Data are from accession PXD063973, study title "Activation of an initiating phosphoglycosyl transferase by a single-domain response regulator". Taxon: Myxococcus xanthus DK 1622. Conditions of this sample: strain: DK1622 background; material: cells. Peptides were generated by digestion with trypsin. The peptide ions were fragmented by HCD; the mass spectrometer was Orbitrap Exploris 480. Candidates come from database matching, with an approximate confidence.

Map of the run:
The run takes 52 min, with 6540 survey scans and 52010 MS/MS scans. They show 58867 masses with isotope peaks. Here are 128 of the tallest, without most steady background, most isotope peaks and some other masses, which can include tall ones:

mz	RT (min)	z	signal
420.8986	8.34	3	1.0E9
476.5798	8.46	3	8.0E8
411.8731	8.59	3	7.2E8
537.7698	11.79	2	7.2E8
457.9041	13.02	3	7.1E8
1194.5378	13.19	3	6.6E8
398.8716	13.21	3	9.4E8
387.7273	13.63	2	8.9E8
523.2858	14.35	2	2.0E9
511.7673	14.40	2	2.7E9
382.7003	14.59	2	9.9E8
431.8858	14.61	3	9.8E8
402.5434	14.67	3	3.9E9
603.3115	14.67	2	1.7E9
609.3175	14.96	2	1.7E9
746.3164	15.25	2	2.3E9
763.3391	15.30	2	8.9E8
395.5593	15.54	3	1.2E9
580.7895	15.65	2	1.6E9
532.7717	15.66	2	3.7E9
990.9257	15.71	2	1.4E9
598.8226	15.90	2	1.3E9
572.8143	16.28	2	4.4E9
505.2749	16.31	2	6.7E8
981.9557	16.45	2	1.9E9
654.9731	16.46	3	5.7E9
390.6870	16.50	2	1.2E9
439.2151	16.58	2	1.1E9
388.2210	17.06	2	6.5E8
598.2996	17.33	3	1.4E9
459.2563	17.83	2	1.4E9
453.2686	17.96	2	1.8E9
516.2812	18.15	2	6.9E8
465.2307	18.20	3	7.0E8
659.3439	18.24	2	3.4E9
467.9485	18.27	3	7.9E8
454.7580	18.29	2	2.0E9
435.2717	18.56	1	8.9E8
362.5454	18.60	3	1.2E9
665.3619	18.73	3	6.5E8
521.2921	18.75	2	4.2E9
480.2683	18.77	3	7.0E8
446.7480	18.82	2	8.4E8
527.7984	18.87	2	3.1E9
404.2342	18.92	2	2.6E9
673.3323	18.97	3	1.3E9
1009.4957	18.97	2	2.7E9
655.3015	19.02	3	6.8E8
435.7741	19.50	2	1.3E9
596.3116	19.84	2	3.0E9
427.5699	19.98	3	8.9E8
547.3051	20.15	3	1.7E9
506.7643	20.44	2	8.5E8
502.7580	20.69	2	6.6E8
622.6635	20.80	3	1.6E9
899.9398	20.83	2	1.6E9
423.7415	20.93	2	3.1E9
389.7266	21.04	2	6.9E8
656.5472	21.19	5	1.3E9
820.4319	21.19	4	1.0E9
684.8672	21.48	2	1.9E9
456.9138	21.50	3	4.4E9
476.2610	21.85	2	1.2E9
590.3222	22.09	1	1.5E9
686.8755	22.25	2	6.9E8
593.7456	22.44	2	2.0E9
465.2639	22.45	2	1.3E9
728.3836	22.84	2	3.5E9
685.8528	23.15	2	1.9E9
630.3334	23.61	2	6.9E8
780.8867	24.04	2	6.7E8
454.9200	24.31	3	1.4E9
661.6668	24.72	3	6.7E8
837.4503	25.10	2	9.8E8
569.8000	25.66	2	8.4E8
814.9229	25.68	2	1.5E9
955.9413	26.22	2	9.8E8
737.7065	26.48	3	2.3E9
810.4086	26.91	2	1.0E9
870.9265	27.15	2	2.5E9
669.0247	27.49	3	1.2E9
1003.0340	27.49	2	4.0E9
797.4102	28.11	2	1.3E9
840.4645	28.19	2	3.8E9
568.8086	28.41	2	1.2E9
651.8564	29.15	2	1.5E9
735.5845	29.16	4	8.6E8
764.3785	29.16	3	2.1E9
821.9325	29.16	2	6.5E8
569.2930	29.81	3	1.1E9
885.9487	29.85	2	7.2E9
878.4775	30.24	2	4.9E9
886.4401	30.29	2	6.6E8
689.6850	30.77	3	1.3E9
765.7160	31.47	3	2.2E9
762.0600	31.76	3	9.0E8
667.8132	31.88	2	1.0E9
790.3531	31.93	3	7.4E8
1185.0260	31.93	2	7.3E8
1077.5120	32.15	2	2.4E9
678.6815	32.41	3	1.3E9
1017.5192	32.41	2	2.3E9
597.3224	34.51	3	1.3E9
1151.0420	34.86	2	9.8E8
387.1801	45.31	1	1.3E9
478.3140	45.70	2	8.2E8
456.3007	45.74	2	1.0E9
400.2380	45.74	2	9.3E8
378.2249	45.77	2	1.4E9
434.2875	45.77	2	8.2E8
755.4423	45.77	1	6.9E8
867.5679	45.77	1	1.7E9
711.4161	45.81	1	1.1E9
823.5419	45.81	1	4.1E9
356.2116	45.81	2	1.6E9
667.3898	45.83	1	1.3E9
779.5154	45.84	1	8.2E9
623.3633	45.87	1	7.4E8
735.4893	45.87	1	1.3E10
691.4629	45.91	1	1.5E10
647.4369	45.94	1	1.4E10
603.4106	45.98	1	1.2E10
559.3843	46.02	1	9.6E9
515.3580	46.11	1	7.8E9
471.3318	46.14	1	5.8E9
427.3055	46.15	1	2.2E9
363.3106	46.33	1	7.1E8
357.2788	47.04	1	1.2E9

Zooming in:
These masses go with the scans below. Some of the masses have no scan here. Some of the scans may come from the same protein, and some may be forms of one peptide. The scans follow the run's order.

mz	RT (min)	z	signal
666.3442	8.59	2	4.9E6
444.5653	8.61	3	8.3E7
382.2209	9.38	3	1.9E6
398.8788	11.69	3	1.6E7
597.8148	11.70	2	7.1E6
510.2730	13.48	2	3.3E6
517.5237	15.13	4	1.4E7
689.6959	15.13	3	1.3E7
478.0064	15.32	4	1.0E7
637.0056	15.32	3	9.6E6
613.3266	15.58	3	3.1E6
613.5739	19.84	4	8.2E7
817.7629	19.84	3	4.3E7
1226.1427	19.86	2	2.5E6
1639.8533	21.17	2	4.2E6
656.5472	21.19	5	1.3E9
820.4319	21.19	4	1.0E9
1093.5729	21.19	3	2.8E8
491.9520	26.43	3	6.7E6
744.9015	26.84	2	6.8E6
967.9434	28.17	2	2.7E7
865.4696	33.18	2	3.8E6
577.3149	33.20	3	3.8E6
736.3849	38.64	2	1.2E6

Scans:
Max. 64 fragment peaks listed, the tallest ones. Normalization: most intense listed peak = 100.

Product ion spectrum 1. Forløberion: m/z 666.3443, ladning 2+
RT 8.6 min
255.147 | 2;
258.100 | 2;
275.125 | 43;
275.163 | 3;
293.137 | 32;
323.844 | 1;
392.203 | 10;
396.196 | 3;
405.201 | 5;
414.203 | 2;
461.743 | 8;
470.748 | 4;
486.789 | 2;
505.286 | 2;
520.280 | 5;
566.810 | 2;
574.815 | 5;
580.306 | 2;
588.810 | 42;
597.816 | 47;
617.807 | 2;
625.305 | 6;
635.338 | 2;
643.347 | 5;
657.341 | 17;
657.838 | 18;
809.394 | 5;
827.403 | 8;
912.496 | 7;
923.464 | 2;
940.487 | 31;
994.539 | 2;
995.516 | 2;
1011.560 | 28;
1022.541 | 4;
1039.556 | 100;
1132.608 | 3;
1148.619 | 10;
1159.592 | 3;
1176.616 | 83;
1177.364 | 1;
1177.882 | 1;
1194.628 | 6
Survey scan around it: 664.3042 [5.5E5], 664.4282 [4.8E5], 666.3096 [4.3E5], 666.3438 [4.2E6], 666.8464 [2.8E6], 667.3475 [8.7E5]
Best hit: RGQGPETTIVHH - probable, 85%
Annotation:
m/z 275.13: y2-H2O
m/z 293.14: y2
m/z 392.20: y3
m/z 405.20: b8-H2O++
m/z 414.20: b8++
m/z 461.74: b9-H2O++
m/z 470.75: b9++
m/z 505.29: y4
m/z 520.28: b10++
m/z 588.81: b11++
m/z 625.31: b6
m/z 657.34: parent-H2O++
m/z 657.84: parent-NH3++
m/z 809.39: b8-H2O
m/z 827.40: b8
m/z 912.50: a9
m/z 923.46: b9-NH3
m/z 940.49: b9
m/z 1011.56: a10
m/z 1039.56: b10
m/z 1148.62: a11
m/z 1159.59: b11-NH3
m/z 1176.62: b11

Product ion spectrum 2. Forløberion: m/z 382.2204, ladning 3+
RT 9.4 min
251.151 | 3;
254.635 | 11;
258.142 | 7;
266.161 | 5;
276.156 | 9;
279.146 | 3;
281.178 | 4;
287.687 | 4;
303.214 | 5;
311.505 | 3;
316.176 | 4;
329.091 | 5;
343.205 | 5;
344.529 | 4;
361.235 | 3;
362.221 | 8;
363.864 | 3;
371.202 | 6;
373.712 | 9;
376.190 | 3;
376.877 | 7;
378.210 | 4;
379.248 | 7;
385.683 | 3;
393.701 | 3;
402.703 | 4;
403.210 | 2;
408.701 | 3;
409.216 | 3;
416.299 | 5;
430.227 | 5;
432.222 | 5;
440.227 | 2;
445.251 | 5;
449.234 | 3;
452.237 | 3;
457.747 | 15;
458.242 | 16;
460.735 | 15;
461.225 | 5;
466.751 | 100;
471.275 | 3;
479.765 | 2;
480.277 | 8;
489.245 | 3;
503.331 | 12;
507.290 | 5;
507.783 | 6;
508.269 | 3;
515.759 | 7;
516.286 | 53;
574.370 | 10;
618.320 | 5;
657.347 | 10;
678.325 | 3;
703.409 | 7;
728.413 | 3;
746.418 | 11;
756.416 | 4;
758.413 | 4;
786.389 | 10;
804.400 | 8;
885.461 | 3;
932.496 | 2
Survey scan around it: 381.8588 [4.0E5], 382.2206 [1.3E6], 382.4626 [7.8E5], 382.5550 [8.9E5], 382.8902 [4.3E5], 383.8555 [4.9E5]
Best hit: LVWKRGEEK - confident, 99%
Annotation:
m/z 258.14: y2-H2O
m/z 276.16: y2
m/z 311.51: y7+++
m/z 344.53: y8+++
m/z 362.22: b6-NH3++
m/z 373.71: y6++
m/z 457.75: y7-H2O++
m/z 458.24: y7-NH3++
m/z 466.75: y7++
m/z 516.29: y8++
m/z 618.32: y5
m/z 746.42: y6
m/z 932.50: y7
Another precursor seems to contribute: KHIVQGC[Carbamidomethyl]EASLKR (4+, m/z 382.21): b2 266.16, y2 303.21, b3 379.25, y3 416.30, y4 503.33, y5 574.37, y6 703.41

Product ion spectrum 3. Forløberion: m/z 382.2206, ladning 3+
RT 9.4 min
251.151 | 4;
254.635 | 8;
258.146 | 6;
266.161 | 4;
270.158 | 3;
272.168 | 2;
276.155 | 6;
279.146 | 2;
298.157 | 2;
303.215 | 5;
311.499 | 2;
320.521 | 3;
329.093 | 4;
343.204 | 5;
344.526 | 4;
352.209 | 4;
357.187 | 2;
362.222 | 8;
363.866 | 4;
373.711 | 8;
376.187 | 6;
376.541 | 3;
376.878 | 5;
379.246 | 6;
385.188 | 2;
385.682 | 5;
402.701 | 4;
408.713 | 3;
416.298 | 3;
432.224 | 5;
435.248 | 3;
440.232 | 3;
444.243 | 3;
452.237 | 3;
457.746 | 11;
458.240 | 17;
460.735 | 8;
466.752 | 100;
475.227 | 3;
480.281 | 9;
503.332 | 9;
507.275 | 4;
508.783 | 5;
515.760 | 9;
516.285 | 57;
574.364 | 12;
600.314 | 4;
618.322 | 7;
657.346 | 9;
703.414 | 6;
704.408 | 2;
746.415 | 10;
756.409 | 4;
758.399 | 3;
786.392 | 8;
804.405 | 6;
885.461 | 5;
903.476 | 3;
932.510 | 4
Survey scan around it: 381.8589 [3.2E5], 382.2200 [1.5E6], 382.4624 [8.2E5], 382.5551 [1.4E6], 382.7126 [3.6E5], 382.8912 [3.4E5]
The same precursor as scan 2 and at about the same time. Recurring here: scan 2's y2, y5, y6, y6++, y7++, y8++ and y8+++.
Best hit: LVWKRGEEK - confident, 99%
Annotation:
m/z 258.15: y2-H2O
m/z 276.16: y2
m/z 344.53: y8+++
m/z 362.22: b6-NH3++
m/z 373.71: y6++
m/z 376.54: parent-NH3+++
m/z 457.75: y7-H2O++
m/z 458.24: y7-NH3++
m/z 466.75: y7++
m/z 507.28: y8-H2O++
m/z 516.29: y8++
m/z 600.31: y5-H2O
m/z 618.32: y5
m/z 746.42: y6
Another precursor seems to contribute: KHIVQGC[Carbamidomethyl]EASLKR (4+, m/z 382.21): b2 266.16, y2 303.22, b3 379.25, y3 416.30, y4 503.33, y5 574.36, y6 703.41

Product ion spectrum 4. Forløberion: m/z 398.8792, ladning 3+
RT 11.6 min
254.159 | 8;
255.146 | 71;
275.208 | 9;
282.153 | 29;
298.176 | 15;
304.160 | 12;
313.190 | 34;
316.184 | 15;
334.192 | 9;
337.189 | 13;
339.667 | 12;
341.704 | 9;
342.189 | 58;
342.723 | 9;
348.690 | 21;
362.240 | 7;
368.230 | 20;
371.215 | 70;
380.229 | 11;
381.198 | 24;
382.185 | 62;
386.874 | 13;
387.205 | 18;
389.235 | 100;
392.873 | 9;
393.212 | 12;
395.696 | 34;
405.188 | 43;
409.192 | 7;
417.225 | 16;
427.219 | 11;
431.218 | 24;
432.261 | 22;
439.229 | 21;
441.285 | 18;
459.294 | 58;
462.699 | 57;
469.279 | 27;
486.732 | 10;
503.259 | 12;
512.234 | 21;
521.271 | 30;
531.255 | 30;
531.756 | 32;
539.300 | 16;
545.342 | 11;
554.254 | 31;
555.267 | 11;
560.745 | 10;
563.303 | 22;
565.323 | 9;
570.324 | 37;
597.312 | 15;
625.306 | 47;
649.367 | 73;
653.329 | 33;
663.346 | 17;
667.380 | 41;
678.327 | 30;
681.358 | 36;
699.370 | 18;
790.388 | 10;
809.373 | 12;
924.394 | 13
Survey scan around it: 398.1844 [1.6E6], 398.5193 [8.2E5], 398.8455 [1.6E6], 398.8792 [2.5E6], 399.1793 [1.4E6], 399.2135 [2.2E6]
Compared with scan 1, the neutral mass is about 137.06 Da lighter. Shared peaks include scan 1's b6. Moved by the same mass: scan 1's y3 to 255.15 (y2 here), y4 to 368.23 (y3 here).
Best hit: RGQGPETTIVH - confident, 99%
Annotation:
m/z 255.15: y2
m/z 298.18: int. TTI-H2O
m/z 316.18: int. TTI
m/z 342.19: b3
m/z 368.23: y3
m/z 381.20: b4-H2O
m/z 382.19: b4-NH3
m/z 392.87: parent-H2O+++
m/z 469.28: y4
m/z 570.32: y5
m/z 597.31: a6
m/z 625.31: b6
m/z 681.36: y6-H2O
m/z 699.37: y6

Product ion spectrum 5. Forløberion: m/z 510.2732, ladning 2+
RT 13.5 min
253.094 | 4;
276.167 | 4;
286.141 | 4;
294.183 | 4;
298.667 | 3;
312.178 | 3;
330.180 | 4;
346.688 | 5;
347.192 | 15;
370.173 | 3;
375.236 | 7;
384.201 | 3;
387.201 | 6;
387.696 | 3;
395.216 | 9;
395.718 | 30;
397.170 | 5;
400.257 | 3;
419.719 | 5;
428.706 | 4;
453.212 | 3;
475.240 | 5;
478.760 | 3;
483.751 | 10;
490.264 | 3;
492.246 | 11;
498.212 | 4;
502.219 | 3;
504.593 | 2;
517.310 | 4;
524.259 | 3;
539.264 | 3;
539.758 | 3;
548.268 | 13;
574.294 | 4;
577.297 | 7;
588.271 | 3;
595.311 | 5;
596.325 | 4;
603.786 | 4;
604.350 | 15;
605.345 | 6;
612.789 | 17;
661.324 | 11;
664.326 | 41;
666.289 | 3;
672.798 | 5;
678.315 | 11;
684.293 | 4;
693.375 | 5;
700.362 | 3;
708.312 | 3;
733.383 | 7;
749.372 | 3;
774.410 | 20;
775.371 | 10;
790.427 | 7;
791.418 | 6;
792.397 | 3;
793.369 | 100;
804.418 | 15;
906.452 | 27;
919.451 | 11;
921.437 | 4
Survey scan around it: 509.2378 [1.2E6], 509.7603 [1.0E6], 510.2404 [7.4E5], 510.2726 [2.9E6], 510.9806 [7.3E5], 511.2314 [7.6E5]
Best hit: ILESSDVTR - confident, 99%
Annotation:
m/z 276.17: y2
m/z 375.24: y3
m/z 490.26: y4
m/z 577.30: y5
m/z 664.33: y6
m/z 775.37: y7-H2O
m/z 793.37: y7
m/z 906.45: y8

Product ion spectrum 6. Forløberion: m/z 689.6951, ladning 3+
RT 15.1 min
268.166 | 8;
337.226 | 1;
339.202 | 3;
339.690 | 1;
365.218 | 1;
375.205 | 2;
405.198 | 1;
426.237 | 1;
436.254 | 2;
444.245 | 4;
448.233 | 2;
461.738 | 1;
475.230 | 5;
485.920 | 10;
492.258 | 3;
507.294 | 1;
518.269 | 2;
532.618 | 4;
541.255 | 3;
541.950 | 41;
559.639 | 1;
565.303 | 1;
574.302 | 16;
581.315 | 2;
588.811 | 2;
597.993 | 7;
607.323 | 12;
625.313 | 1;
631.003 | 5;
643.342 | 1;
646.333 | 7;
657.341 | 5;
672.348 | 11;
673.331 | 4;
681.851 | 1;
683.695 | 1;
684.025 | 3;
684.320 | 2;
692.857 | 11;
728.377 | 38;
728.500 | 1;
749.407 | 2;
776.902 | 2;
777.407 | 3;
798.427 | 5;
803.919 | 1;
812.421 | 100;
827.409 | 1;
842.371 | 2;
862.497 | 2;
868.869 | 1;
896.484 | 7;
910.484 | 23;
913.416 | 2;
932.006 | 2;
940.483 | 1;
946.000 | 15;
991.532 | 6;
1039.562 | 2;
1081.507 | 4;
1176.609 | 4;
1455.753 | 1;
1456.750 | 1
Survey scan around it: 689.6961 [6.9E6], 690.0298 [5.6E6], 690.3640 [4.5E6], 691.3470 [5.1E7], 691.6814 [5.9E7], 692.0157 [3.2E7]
Against scan 1, the neutral mass is about 735.39 Da heavier. The peaks in common include that scan's b6, b8, b9, b10, b11 and b11++.
Best hit: RGQGPETTIVHHAAPAPVAAS - confident, 99%
Annotation:
m/z 268.17: int. APV
m/z 339.20: int. APVA
m/z 365.22: int. PAPV
m/z 405.20: b8-H2O++
m/z 426.24: y5-H2O
m/z 436.25: int. PAPVA
m/z 444.25: y5
m/z 461.74: b9-H2O++
m/z 507.29: int. PAPVAA
m/z 588.81: b11++
m/z 625.31: b6
m/z 657.34: b12++
m/z 683.70: parent-H2O+++
m/z 684.03: parent-NH3+++
m/z 692.86: b13++
m/z 728.38: b14++
m/z 776.90: b15++
m/z 777.41: y16-H2O++
m/z 812.42: b16++
m/z 827.41: b8
m/z 910.48: b18++
m/z 940.48: b9
m/z 946.00: b19++
m/z 1039.56: b10
m/z 1176.61: b11
m/z 1455.75: b14
m/z 1456.75: b14 iso1

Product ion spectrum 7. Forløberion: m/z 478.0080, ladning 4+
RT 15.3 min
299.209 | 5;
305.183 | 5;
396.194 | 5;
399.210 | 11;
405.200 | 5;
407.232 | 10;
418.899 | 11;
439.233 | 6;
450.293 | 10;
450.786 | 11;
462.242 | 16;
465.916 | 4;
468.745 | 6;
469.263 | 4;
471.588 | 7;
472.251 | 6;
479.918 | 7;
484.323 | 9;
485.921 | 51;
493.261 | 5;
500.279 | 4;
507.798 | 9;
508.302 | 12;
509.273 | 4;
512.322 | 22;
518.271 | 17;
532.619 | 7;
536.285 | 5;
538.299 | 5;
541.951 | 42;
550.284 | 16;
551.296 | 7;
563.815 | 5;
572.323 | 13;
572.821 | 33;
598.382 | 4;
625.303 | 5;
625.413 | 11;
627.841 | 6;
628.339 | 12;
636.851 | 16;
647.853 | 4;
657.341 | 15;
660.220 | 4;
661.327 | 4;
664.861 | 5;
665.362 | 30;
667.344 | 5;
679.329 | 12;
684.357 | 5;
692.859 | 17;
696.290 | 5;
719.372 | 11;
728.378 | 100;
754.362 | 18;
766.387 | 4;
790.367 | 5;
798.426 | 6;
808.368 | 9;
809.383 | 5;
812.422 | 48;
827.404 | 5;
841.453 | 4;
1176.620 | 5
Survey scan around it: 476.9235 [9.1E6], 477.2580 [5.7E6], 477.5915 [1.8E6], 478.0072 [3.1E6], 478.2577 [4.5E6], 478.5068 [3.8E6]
Compared with scan 6, this peptide measures about 158.06 Da lighter. Recurring here: scan 6's b6, b8, b11, b12++, b13++, b14++ and b16++.
Best hit: RGQGPETTIVHHAAPAPVA - confident, 98%
Annotation:
m/z 399.21: b4
m/z 405.20: b8-H2O++
m/z 462.24: b13+++
m/z 485.92: b14+++
m/z 518.27: b15+++
m/z 541.95: b16+++
m/z 625.30: b6
m/z 657.34: b12++
m/z 692.86: b13++
m/z 719.37: b14-H2O++
m/z 728.38: b14++
m/z 812.42: b16++
m/z 827.40: b8
m/z 1176.62: b11

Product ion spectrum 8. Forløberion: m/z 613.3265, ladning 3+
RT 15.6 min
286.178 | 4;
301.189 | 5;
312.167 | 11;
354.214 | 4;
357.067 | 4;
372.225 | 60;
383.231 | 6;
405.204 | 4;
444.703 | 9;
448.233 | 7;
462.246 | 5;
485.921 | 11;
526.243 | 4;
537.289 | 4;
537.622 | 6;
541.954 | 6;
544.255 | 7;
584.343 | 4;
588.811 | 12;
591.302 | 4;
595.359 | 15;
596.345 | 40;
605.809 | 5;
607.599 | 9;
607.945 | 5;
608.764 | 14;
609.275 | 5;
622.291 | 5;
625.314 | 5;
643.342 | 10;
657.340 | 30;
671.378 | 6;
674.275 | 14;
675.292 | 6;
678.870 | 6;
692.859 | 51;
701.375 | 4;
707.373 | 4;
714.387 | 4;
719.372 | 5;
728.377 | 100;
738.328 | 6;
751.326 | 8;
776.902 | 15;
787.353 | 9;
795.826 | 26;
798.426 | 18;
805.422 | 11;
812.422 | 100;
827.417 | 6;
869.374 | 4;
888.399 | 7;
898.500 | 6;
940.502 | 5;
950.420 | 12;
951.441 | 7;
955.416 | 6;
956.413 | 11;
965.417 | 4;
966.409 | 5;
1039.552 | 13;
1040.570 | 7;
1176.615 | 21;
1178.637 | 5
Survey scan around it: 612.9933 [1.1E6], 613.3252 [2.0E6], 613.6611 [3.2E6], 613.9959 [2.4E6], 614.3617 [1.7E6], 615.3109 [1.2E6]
Against scan 7, this peptide measures about 71.05 Da lighter. Recurring here: that scan's b6, b8, b11, b12++, b13++, b14++ and b16++.
Best hit: RGQGPETTIVHHAAPAPV - confident, 99%
Annotation:
m/z 286.18: y3
m/z 383.23: y4
m/z 405.20: b8-H2O++
m/z 588.81: b11++
m/z 625.31: b6
m/z 657.34: b12++
m/z 692.86: b13++
m/z 719.37: b14-H2O++
m/z 728.38: b14++
m/z 776.90: b15++
m/z 812.42: b16++
m/z 827.42: b8
m/z 898.50: y9
m/z 940.50: b9
m/z 1039.55: b10
m/z 1176.62: b11

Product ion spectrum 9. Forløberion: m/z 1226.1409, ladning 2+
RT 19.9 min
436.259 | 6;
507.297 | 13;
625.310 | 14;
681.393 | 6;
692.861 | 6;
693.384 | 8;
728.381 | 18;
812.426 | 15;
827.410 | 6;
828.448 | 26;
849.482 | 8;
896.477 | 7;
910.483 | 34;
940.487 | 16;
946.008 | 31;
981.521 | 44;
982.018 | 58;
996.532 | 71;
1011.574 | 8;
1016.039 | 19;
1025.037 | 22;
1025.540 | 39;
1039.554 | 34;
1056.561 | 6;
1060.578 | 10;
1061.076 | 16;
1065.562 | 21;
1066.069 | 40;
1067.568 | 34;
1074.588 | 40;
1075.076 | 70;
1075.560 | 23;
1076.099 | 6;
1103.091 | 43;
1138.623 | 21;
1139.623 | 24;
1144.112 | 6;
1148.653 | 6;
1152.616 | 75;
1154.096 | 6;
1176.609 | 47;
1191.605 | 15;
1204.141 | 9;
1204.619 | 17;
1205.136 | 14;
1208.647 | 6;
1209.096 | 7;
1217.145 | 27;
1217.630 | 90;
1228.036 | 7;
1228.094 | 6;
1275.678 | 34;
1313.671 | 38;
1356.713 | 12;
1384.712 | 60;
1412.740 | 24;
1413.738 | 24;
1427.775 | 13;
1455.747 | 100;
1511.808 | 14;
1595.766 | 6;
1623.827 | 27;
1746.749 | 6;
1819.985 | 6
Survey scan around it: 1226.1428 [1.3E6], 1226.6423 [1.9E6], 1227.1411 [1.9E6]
Against scan 6, this peptide measures about 384.20 Da heavier. Recurring here: scan 6's b10, b11, b13++, b14, b14++, b16++, b18++ and b19++. Shifted by that mass: scan 6's y5 to 828.45 (y9 here).
Best hit: RGQGPETTIVHHAAPAPVAASVGVE - confident, 99%
Annotation:
m/z 436.26: int. PAPVA
m/z 507.30: int. PAPVAA
m/z 625.31: b6
m/z 692.86: b13++
m/z 728.38: b14++
m/z 812.43: b16++
m/z 827.41: b8
m/z 828.45: y9
m/z 910.48: b18++
m/z 940.49: b9
m/z 946.01: b19++
m/z 981.52: b20++
m/z 982.02: b20++ iso1
m/z 996.53: y11
m/z 1016.04: b21-H2O++
m/z 1025.04: b21++
m/z 1025.54: b21++ iso1
m/z 1039.55: b10
m/z 1065.56: b22-H2O++
m/z 1066.07: b22-NH3++
m/z 1067.57: y12
m/z 1074.59: b22++
m/z 1103.09: b23++
m/z 1138.62: y13
m/z 1139.62: y13 iso1
m/z 1144.11: b24-NH3++
m/z 1152.62: b24++
m/z 1176.61: b11
m/z 1217.15: parent-H2O++
m/z 1217.63: parent-NH3++
m/z 1275.68: y14
m/z 1313.67: b12
m/z 1356.71: a13
m/z 1384.71: b13
m/z 1412.74: y15
m/z 1413.74: y15 iso1
m/z 1455.75: b14
m/z 1511.81: y16
m/z 1623.83: b16
m/z 1819.99: b18

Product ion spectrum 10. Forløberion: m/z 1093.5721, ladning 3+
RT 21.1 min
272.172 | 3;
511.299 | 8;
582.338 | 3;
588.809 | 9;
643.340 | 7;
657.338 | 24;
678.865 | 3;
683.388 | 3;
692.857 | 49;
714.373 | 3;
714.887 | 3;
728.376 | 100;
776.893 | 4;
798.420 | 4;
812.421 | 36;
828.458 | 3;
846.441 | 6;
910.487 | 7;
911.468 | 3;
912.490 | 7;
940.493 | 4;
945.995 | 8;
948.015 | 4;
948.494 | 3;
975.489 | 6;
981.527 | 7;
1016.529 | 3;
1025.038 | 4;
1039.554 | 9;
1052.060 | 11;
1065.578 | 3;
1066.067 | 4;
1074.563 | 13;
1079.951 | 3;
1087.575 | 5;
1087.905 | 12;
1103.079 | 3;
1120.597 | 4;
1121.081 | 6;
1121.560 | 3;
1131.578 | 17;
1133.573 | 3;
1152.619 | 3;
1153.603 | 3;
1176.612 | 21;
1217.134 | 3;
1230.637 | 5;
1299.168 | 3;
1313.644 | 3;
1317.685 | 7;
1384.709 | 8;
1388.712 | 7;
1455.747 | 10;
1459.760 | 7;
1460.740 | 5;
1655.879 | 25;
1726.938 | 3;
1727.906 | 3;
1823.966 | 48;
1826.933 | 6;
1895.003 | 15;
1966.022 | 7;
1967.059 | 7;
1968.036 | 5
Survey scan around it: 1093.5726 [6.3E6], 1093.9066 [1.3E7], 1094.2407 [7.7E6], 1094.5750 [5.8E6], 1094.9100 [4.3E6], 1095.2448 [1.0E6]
Compared with scan 9, this peptide measures about 827.43 Da heavier. Shared peaks include scan 9's b14++, b16++, b18++, b19++, b20++, b21++, b23++ and b24++. Shifted by that mass: scan 9's y9 to 1655.88 (y17 here), y11 to 1823.97 (y19 here), y12 to 1895.00 (y20 here), y13 to 1966.02 (y21 here).
Best hit: RGQGPETTIVHHAAPAPVAASVGVEYTAPAAPR - confident, 99%
Annotation:
m/z 272.17: y2
m/z 511.30: y5
m/z 582.34: y6
m/z 588.81: b11++
m/z 657.34: b12++
m/z 683.39: y7
m/z 692.86: b13++
m/z 728.38: b14++
m/z 776.89: b15++
m/z 812.42: b16++
m/z 846.44: y8
m/z 910.49: b18++
m/z 912.49: y19++
m/z 940.49: b9
m/z 946.00: b19++
m/z 948.02: y20++
m/z 975.49: y9
m/z 981.53: b20++
m/z 1016.53: b21-NH3++
m/z 1025.04: b21++
m/z 1039.55: b10
m/z 1052.06: y22++
m/z 1065.58: b22-H2O++
m/z 1066.07: b22-NH3++
m/z 1074.56: y10
m/z 1087.58: parent-H2O+++
m/z 1087.91: parent-NH3+++
m/z 1103.08: b23++
m/z 1120.60: y23++
m/z 1131.58: y11
m/z 1152.62: b24++
m/z 1176.61: b11
m/z 1217.13: b25++
m/z 1230.64: y12
m/z 1317.69: y13
m/z 1384.71: b13
m/z 1388.71: y14
m/z 1455.75: b14
m/z 1459.76: y15
m/z 1460.74: y30-NH3++
m/z 1655.88: y17
m/z 1726.94: y18
m/z 1823.97: y19
m/z 1895.00: y20
m/z 1966.02: y21

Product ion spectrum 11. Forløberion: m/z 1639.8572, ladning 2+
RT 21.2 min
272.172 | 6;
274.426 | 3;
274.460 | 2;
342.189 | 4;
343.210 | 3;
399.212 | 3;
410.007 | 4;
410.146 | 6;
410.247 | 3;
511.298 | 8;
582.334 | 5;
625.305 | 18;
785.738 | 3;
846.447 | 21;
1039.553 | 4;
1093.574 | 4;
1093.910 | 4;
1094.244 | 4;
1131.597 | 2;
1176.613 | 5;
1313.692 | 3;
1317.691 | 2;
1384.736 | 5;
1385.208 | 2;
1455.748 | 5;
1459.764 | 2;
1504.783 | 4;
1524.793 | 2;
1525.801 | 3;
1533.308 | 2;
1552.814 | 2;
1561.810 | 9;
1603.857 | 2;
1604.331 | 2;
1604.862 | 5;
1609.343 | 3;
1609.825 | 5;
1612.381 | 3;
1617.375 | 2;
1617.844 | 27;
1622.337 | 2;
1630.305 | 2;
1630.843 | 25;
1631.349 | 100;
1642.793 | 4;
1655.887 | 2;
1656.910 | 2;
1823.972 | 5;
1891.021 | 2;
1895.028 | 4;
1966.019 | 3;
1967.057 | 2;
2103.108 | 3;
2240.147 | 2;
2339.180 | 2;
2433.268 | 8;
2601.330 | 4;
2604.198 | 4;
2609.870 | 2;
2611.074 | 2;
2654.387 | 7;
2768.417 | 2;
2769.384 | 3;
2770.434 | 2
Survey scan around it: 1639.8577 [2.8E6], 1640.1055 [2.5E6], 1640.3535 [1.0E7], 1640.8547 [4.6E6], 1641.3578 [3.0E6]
Same neutral mass as scan 10, at another charge and at about the same time. The peaks in common include that scan's y8, y11, y13, y15, y17, y19, y20 and y21.
Best hit: RGQGPETTIVHHAAPAPVAASVGVEYTAPAAPR - confident, 99%
Annotation:
m/z 272.17: y2
m/z 342.19: b3
m/z 343.21: y3
m/z 399.21: b4
m/z 511.30: y5
m/z 582.33: y6
m/z 625.31: b6
m/z 846.45: y8
m/z 1039.55: b10
m/z 1131.60: y11
m/z 1176.61: b11
m/z 1313.69: b12
m/z 1317.69: y13
m/z 1384.74: b28++
m/z 1455.75: b14
m/z 1459.76: y15
m/z 1524.79: y31-NH3++
m/z 1533.31: y31++
m/z 1552.81: b15
m/z 1561.81: y32++
m/z 1630.84: parent-H2O++
m/z 1631.35: parent-NH3++
m/z 1655.89: y17
m/z 1823.97: y19
m/z 1891.02: b19
m/z 1895.03: y20
m/z 1966.02: y21
m/z 2103.11: y22
m/z 2240.15: y23
m/z 2339.18: y24
m/z 2433.27: b25
m/z 2654.39: y27
m/z 2768.42: b28

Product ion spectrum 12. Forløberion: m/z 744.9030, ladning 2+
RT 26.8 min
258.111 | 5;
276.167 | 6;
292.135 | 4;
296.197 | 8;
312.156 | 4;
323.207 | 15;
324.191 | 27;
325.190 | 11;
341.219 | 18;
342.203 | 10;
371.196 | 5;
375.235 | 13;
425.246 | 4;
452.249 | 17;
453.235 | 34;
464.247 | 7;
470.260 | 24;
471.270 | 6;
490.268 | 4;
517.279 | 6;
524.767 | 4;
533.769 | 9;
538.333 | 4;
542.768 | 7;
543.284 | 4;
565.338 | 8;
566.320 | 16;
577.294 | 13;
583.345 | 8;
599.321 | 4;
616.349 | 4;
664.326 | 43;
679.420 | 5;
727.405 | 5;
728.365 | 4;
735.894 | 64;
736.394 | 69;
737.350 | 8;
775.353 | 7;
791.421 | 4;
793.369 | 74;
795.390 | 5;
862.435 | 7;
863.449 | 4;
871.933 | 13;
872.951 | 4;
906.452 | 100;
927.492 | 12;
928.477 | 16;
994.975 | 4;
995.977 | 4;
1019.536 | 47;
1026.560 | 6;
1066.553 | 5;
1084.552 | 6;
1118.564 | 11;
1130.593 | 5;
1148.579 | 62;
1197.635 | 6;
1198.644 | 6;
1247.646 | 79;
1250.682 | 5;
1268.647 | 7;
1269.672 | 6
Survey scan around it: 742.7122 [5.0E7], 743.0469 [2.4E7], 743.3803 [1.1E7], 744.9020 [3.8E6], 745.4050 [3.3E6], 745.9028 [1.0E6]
Against scan 5, this peptide measures about 469.26 Da heavier. The peaks in common include scan 5's y2, y3, y5, y6, y7 and y8.
Best hit: QIVEILESSDVTR - probable, 90%
Annotation:
m/z 276.17: y2
m/z 323.21: b3-H2O
m/z 324.19: b3-NH3
m/z 341.22: b3
m/z 342.20: int. IVE
m/z 375.24: y3
m/z 452.25: b4-H2O
m/z 453.24: b4-NH3
m/z 470.26: b4
m/z 565.34: b5-H2O
m/z 566.32: b5-NH3
m/z 577.29: y5
m/z 583.35: b5
m/z 664.33: y6
m/z 735.89: parent-H2O++
m/z 736.39: parent-H2O++ iso1
m/z 775.35: y7-H2O
m/z 793.37: y7
m/z 906.45: y8
m/z 1019.54: y9
m/z 1148.58: y10
m/z 1247.65: y11

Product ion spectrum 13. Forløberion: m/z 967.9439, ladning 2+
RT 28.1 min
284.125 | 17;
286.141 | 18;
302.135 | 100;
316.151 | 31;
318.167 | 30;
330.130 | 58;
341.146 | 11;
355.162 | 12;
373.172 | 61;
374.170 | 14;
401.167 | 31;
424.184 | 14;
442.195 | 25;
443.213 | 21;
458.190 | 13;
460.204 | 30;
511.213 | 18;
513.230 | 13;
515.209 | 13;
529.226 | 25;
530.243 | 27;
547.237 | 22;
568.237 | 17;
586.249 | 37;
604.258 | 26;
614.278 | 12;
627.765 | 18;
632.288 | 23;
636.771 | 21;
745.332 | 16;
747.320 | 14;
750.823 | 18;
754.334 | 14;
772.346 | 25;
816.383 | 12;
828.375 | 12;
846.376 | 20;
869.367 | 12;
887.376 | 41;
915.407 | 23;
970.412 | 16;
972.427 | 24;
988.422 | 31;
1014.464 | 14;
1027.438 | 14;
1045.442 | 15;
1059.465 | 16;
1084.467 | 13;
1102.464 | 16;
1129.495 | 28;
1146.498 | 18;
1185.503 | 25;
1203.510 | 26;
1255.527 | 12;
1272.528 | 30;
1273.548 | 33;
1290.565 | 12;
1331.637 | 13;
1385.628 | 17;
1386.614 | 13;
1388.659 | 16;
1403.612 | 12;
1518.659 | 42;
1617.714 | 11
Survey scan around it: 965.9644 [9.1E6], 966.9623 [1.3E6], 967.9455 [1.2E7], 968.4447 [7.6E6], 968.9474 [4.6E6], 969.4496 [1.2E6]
Best hit: TEAASSGPADTGGTSLDVDAL - confident, 99%
Annotation:
m/z 284.13: b3-H2O
m/z 286.14: int. VDA
m/z 302.14: b3
m/z 316.15: int. SLD
m/z 318.17: y3
m/z 330.13: int. DVD
m/z 341.15: int. GPAD
m/z 355.16: b4-H2O
m/z 373.17: b4
m/z 401.17: int. DVDA
m/z 442.20: b5-H2O
m/z 443.21: int. LDVD
m/z 460.20: b5
m/z 529.23: b6-H2O
m/z 547.24: b6
m/z 586.25: b7-H2O
m/z 604.26: b7
m/z 754.33: b9-H2O
m/z 772.35: b9
m/z 869.37: b10-H2O
m/z 887.38: b10
m/z 970.41: b11-H2O
m/z 988.42: b11
m/z 1027.44: b12-H2O
m/z 1045.44: b12
m/z 1084.47: b13-H2O
m/z 1102.46: b13
m/z 1185.50: b14-H2O
m/z 1203.51: b14
m/z 1272.53: b15-H2O
m/z 1331.64: y14
m/z 1385.63: b16-H2O
m/z 1388.66: y15
m/z 1518.66: b17
m/z 1617.71: b18

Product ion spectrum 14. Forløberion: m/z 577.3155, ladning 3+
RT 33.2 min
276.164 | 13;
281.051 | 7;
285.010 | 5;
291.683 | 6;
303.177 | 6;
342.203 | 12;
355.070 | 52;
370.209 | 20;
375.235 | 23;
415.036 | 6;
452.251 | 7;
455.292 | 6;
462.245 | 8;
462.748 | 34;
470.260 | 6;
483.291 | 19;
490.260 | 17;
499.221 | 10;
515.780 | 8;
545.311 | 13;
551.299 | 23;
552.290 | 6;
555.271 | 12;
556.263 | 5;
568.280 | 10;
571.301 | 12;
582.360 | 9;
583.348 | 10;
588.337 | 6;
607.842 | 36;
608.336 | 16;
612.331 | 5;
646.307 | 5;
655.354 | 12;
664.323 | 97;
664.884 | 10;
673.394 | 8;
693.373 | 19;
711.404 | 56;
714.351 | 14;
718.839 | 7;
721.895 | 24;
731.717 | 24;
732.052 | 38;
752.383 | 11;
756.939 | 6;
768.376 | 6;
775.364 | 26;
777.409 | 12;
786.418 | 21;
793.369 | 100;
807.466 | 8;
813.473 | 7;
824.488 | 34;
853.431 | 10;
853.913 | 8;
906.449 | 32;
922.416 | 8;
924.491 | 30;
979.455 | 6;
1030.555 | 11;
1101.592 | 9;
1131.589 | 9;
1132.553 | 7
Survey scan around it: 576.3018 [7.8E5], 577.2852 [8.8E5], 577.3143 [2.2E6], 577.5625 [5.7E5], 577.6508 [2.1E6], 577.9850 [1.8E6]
Compared with scan 12, the neutral mass is about 241.13 Da heavier. Recurring here: scan 12's y2, y3, y6, y7 and y8. Shifted by that mass: scan 12's b3 to 582.36 (b5 here), b4 to 711.40 (b6 here), b5 to 824.49 (b7 here).
Best hit: LQQIVEILESSDVTR - confident, 99%
Annotation:
m/z 276.16: y2
m/z 342.20: int. IVE
m/z 370.21: b3
m/z 375.24: y3
m/z 470.26: int. QIVE
m/z 483.29: b4
m/z 490.26: y4
m/z 582.36: b5
m/z 646.31: y6-H2O
m/z 664.32: y6
m/z 711.40: b6
m/z 775.36: y7-H2O
m/z 793.37: y7
m/z 807.47: b7-NH3
m/z 824.49: b7
m/z 906.45: y8

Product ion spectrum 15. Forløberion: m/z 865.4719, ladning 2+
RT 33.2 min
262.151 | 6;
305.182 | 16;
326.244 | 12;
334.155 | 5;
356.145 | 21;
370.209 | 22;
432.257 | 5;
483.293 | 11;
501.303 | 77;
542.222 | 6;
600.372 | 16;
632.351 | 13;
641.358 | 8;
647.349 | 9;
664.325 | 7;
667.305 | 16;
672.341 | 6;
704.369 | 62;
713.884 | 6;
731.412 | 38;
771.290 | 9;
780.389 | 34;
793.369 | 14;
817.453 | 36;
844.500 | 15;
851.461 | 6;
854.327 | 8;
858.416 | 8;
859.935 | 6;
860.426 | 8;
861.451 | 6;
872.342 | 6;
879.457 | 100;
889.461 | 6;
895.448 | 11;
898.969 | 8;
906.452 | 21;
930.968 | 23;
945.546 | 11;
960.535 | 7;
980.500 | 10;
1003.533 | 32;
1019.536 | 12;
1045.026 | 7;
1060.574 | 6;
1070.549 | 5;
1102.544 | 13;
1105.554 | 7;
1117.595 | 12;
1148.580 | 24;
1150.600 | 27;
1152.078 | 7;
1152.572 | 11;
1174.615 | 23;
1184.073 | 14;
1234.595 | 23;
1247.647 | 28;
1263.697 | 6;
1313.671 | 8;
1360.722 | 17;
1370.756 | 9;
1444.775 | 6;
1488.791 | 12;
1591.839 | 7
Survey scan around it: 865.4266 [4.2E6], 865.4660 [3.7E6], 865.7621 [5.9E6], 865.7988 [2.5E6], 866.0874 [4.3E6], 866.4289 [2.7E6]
Same neutral mass as scan 14, in a different charge state and at about the same time. Shared peaks include scan 14's b3, b4, y6, y7 and y8.
Best hit: LQQIVEILESSDVTR - confident, 99%
Annotation:
m/z 370.21: b3
m/z 483.29: b4
m/z 664.33: y6
m/z 793.37: y7
m/z 906.45: y8
m/z 1019.54: y9
m/z 1148.58: y10
m/z 1247.65: y11
m/z 1360.72: y12
m/z 1488.79: y13

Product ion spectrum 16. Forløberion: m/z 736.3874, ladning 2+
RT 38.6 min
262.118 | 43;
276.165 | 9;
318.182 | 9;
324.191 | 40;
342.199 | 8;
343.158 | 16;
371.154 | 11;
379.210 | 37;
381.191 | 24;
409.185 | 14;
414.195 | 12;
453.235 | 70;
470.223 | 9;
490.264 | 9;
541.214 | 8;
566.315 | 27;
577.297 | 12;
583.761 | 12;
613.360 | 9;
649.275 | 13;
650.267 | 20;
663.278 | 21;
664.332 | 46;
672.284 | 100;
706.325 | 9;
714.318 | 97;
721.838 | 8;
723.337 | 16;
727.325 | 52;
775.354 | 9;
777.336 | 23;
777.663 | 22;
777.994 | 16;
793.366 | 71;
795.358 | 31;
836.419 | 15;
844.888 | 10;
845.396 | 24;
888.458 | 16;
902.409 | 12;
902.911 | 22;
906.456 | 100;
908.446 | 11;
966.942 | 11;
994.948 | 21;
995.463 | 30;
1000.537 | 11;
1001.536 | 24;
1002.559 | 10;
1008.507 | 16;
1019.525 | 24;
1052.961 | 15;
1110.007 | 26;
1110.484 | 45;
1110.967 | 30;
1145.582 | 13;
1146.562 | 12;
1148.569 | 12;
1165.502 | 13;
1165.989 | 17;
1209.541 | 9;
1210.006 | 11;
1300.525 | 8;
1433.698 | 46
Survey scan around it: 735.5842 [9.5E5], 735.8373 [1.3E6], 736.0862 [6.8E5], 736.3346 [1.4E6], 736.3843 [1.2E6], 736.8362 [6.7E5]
Against scan 12, the neutral mass is about 17.03 Da lighter. Shared peaks include that scan's y2, y5, y6, y7, y8, y9 and y10. Shifted by that mass: that scan's b3 to 324.19, b4 to 453.24, b5 to 566.32.
Best hit: [Gln->pyro-Glu]-QIVEILESSDVTR - confident, 99%
Annotation:
m/z 276.17: y2
m/z 324.19: b3
m/z 342.20: int. IVE
m/z 453.24: b4
m/z 490.26: y4
m/z 566.32: b5
m/z 577.30: y5
m/z 664.33: y6
m/z 775.35: y7-H2O
m/z 793.37: y7
m/z 888.46: y8-H2O
m/z 906.46: y8
m/z 1001.54: y9-H2O
m/z 1019.53: y9
m/z 1148.57: y10
Another precursor seems to contribute: GFGFIAQDDGGADVFC[Carbamidomethyl]HHTAIQTDGFR (4+, m/z 735.58): b3 262.12, y3 379.21, b4 409.19, y6 723.34, y9 1008.51

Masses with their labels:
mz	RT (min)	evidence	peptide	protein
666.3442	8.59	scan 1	RGQGPETTIVHH	accB
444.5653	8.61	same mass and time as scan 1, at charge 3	RGQGPETTIVHH	accB
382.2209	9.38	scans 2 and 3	LVWKRGEEK	accB
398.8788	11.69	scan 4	RGQGPETTIVH	accB
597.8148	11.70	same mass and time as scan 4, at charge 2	RGQGPETTIVH	accB
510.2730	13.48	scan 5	ILESSDVTR	accB
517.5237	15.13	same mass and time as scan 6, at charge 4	RGQGPETTIVHHAAPAPVAAS	accB
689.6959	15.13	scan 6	RGQGPETTIVHHAAPAPVAAS	accB
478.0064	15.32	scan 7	RGQGPETTIVHHAAPAPVA	accB
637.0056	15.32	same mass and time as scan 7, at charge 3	RGQGPETTIVHHAAPAPVA	accB
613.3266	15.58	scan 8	RGQGPETTIVHHAAPAPV	accB
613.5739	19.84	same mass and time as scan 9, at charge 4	RGQGPETTIVHHAAPAPVAASVGVE	accB
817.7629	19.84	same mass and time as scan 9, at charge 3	RGQGPETTIVHHAAPAPVAASVGVE	accB
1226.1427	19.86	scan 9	RGQGPETTIVHHAAPAPVAASVGVE	accB
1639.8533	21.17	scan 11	RGQGPETTIVHHAAPAPVAASVGVEYTAPAAPR	accB
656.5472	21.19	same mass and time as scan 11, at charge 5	RGQGPETTIVHHAAPAPVAASVGVEYTAPAAPR	accB
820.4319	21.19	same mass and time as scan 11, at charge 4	RGQGPETTIVHHAAPAPVAASVGVEYTAPAAPR	accB
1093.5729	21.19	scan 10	RGQGPETTIVHHAAPAPVAASVGVEYTAPAAPR	accB
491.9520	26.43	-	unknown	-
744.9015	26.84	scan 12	QIVEILESSDVTR	accB
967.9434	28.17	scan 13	TEAASSGPADTGGTSLDVDAL	accB
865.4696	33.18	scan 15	LQQIVEILESSDVTR	accB
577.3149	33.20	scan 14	LQQIVEILESSDVTR	accB
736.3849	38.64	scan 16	[Gln->pyro-Glu]-QIVEILESSDVTR	accB

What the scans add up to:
- Scans 1, 2, 3, 4, 5, 6, 7, 8, 9, 10, 11, 12, 13, 14, 15 and 16: 12 peptides of Biotin carboxyl carrier protein of acetyl-CoA carboxylase (accB, Q1D0B8). These scans cover residues 16-59 and 64-96 of its 199 residues.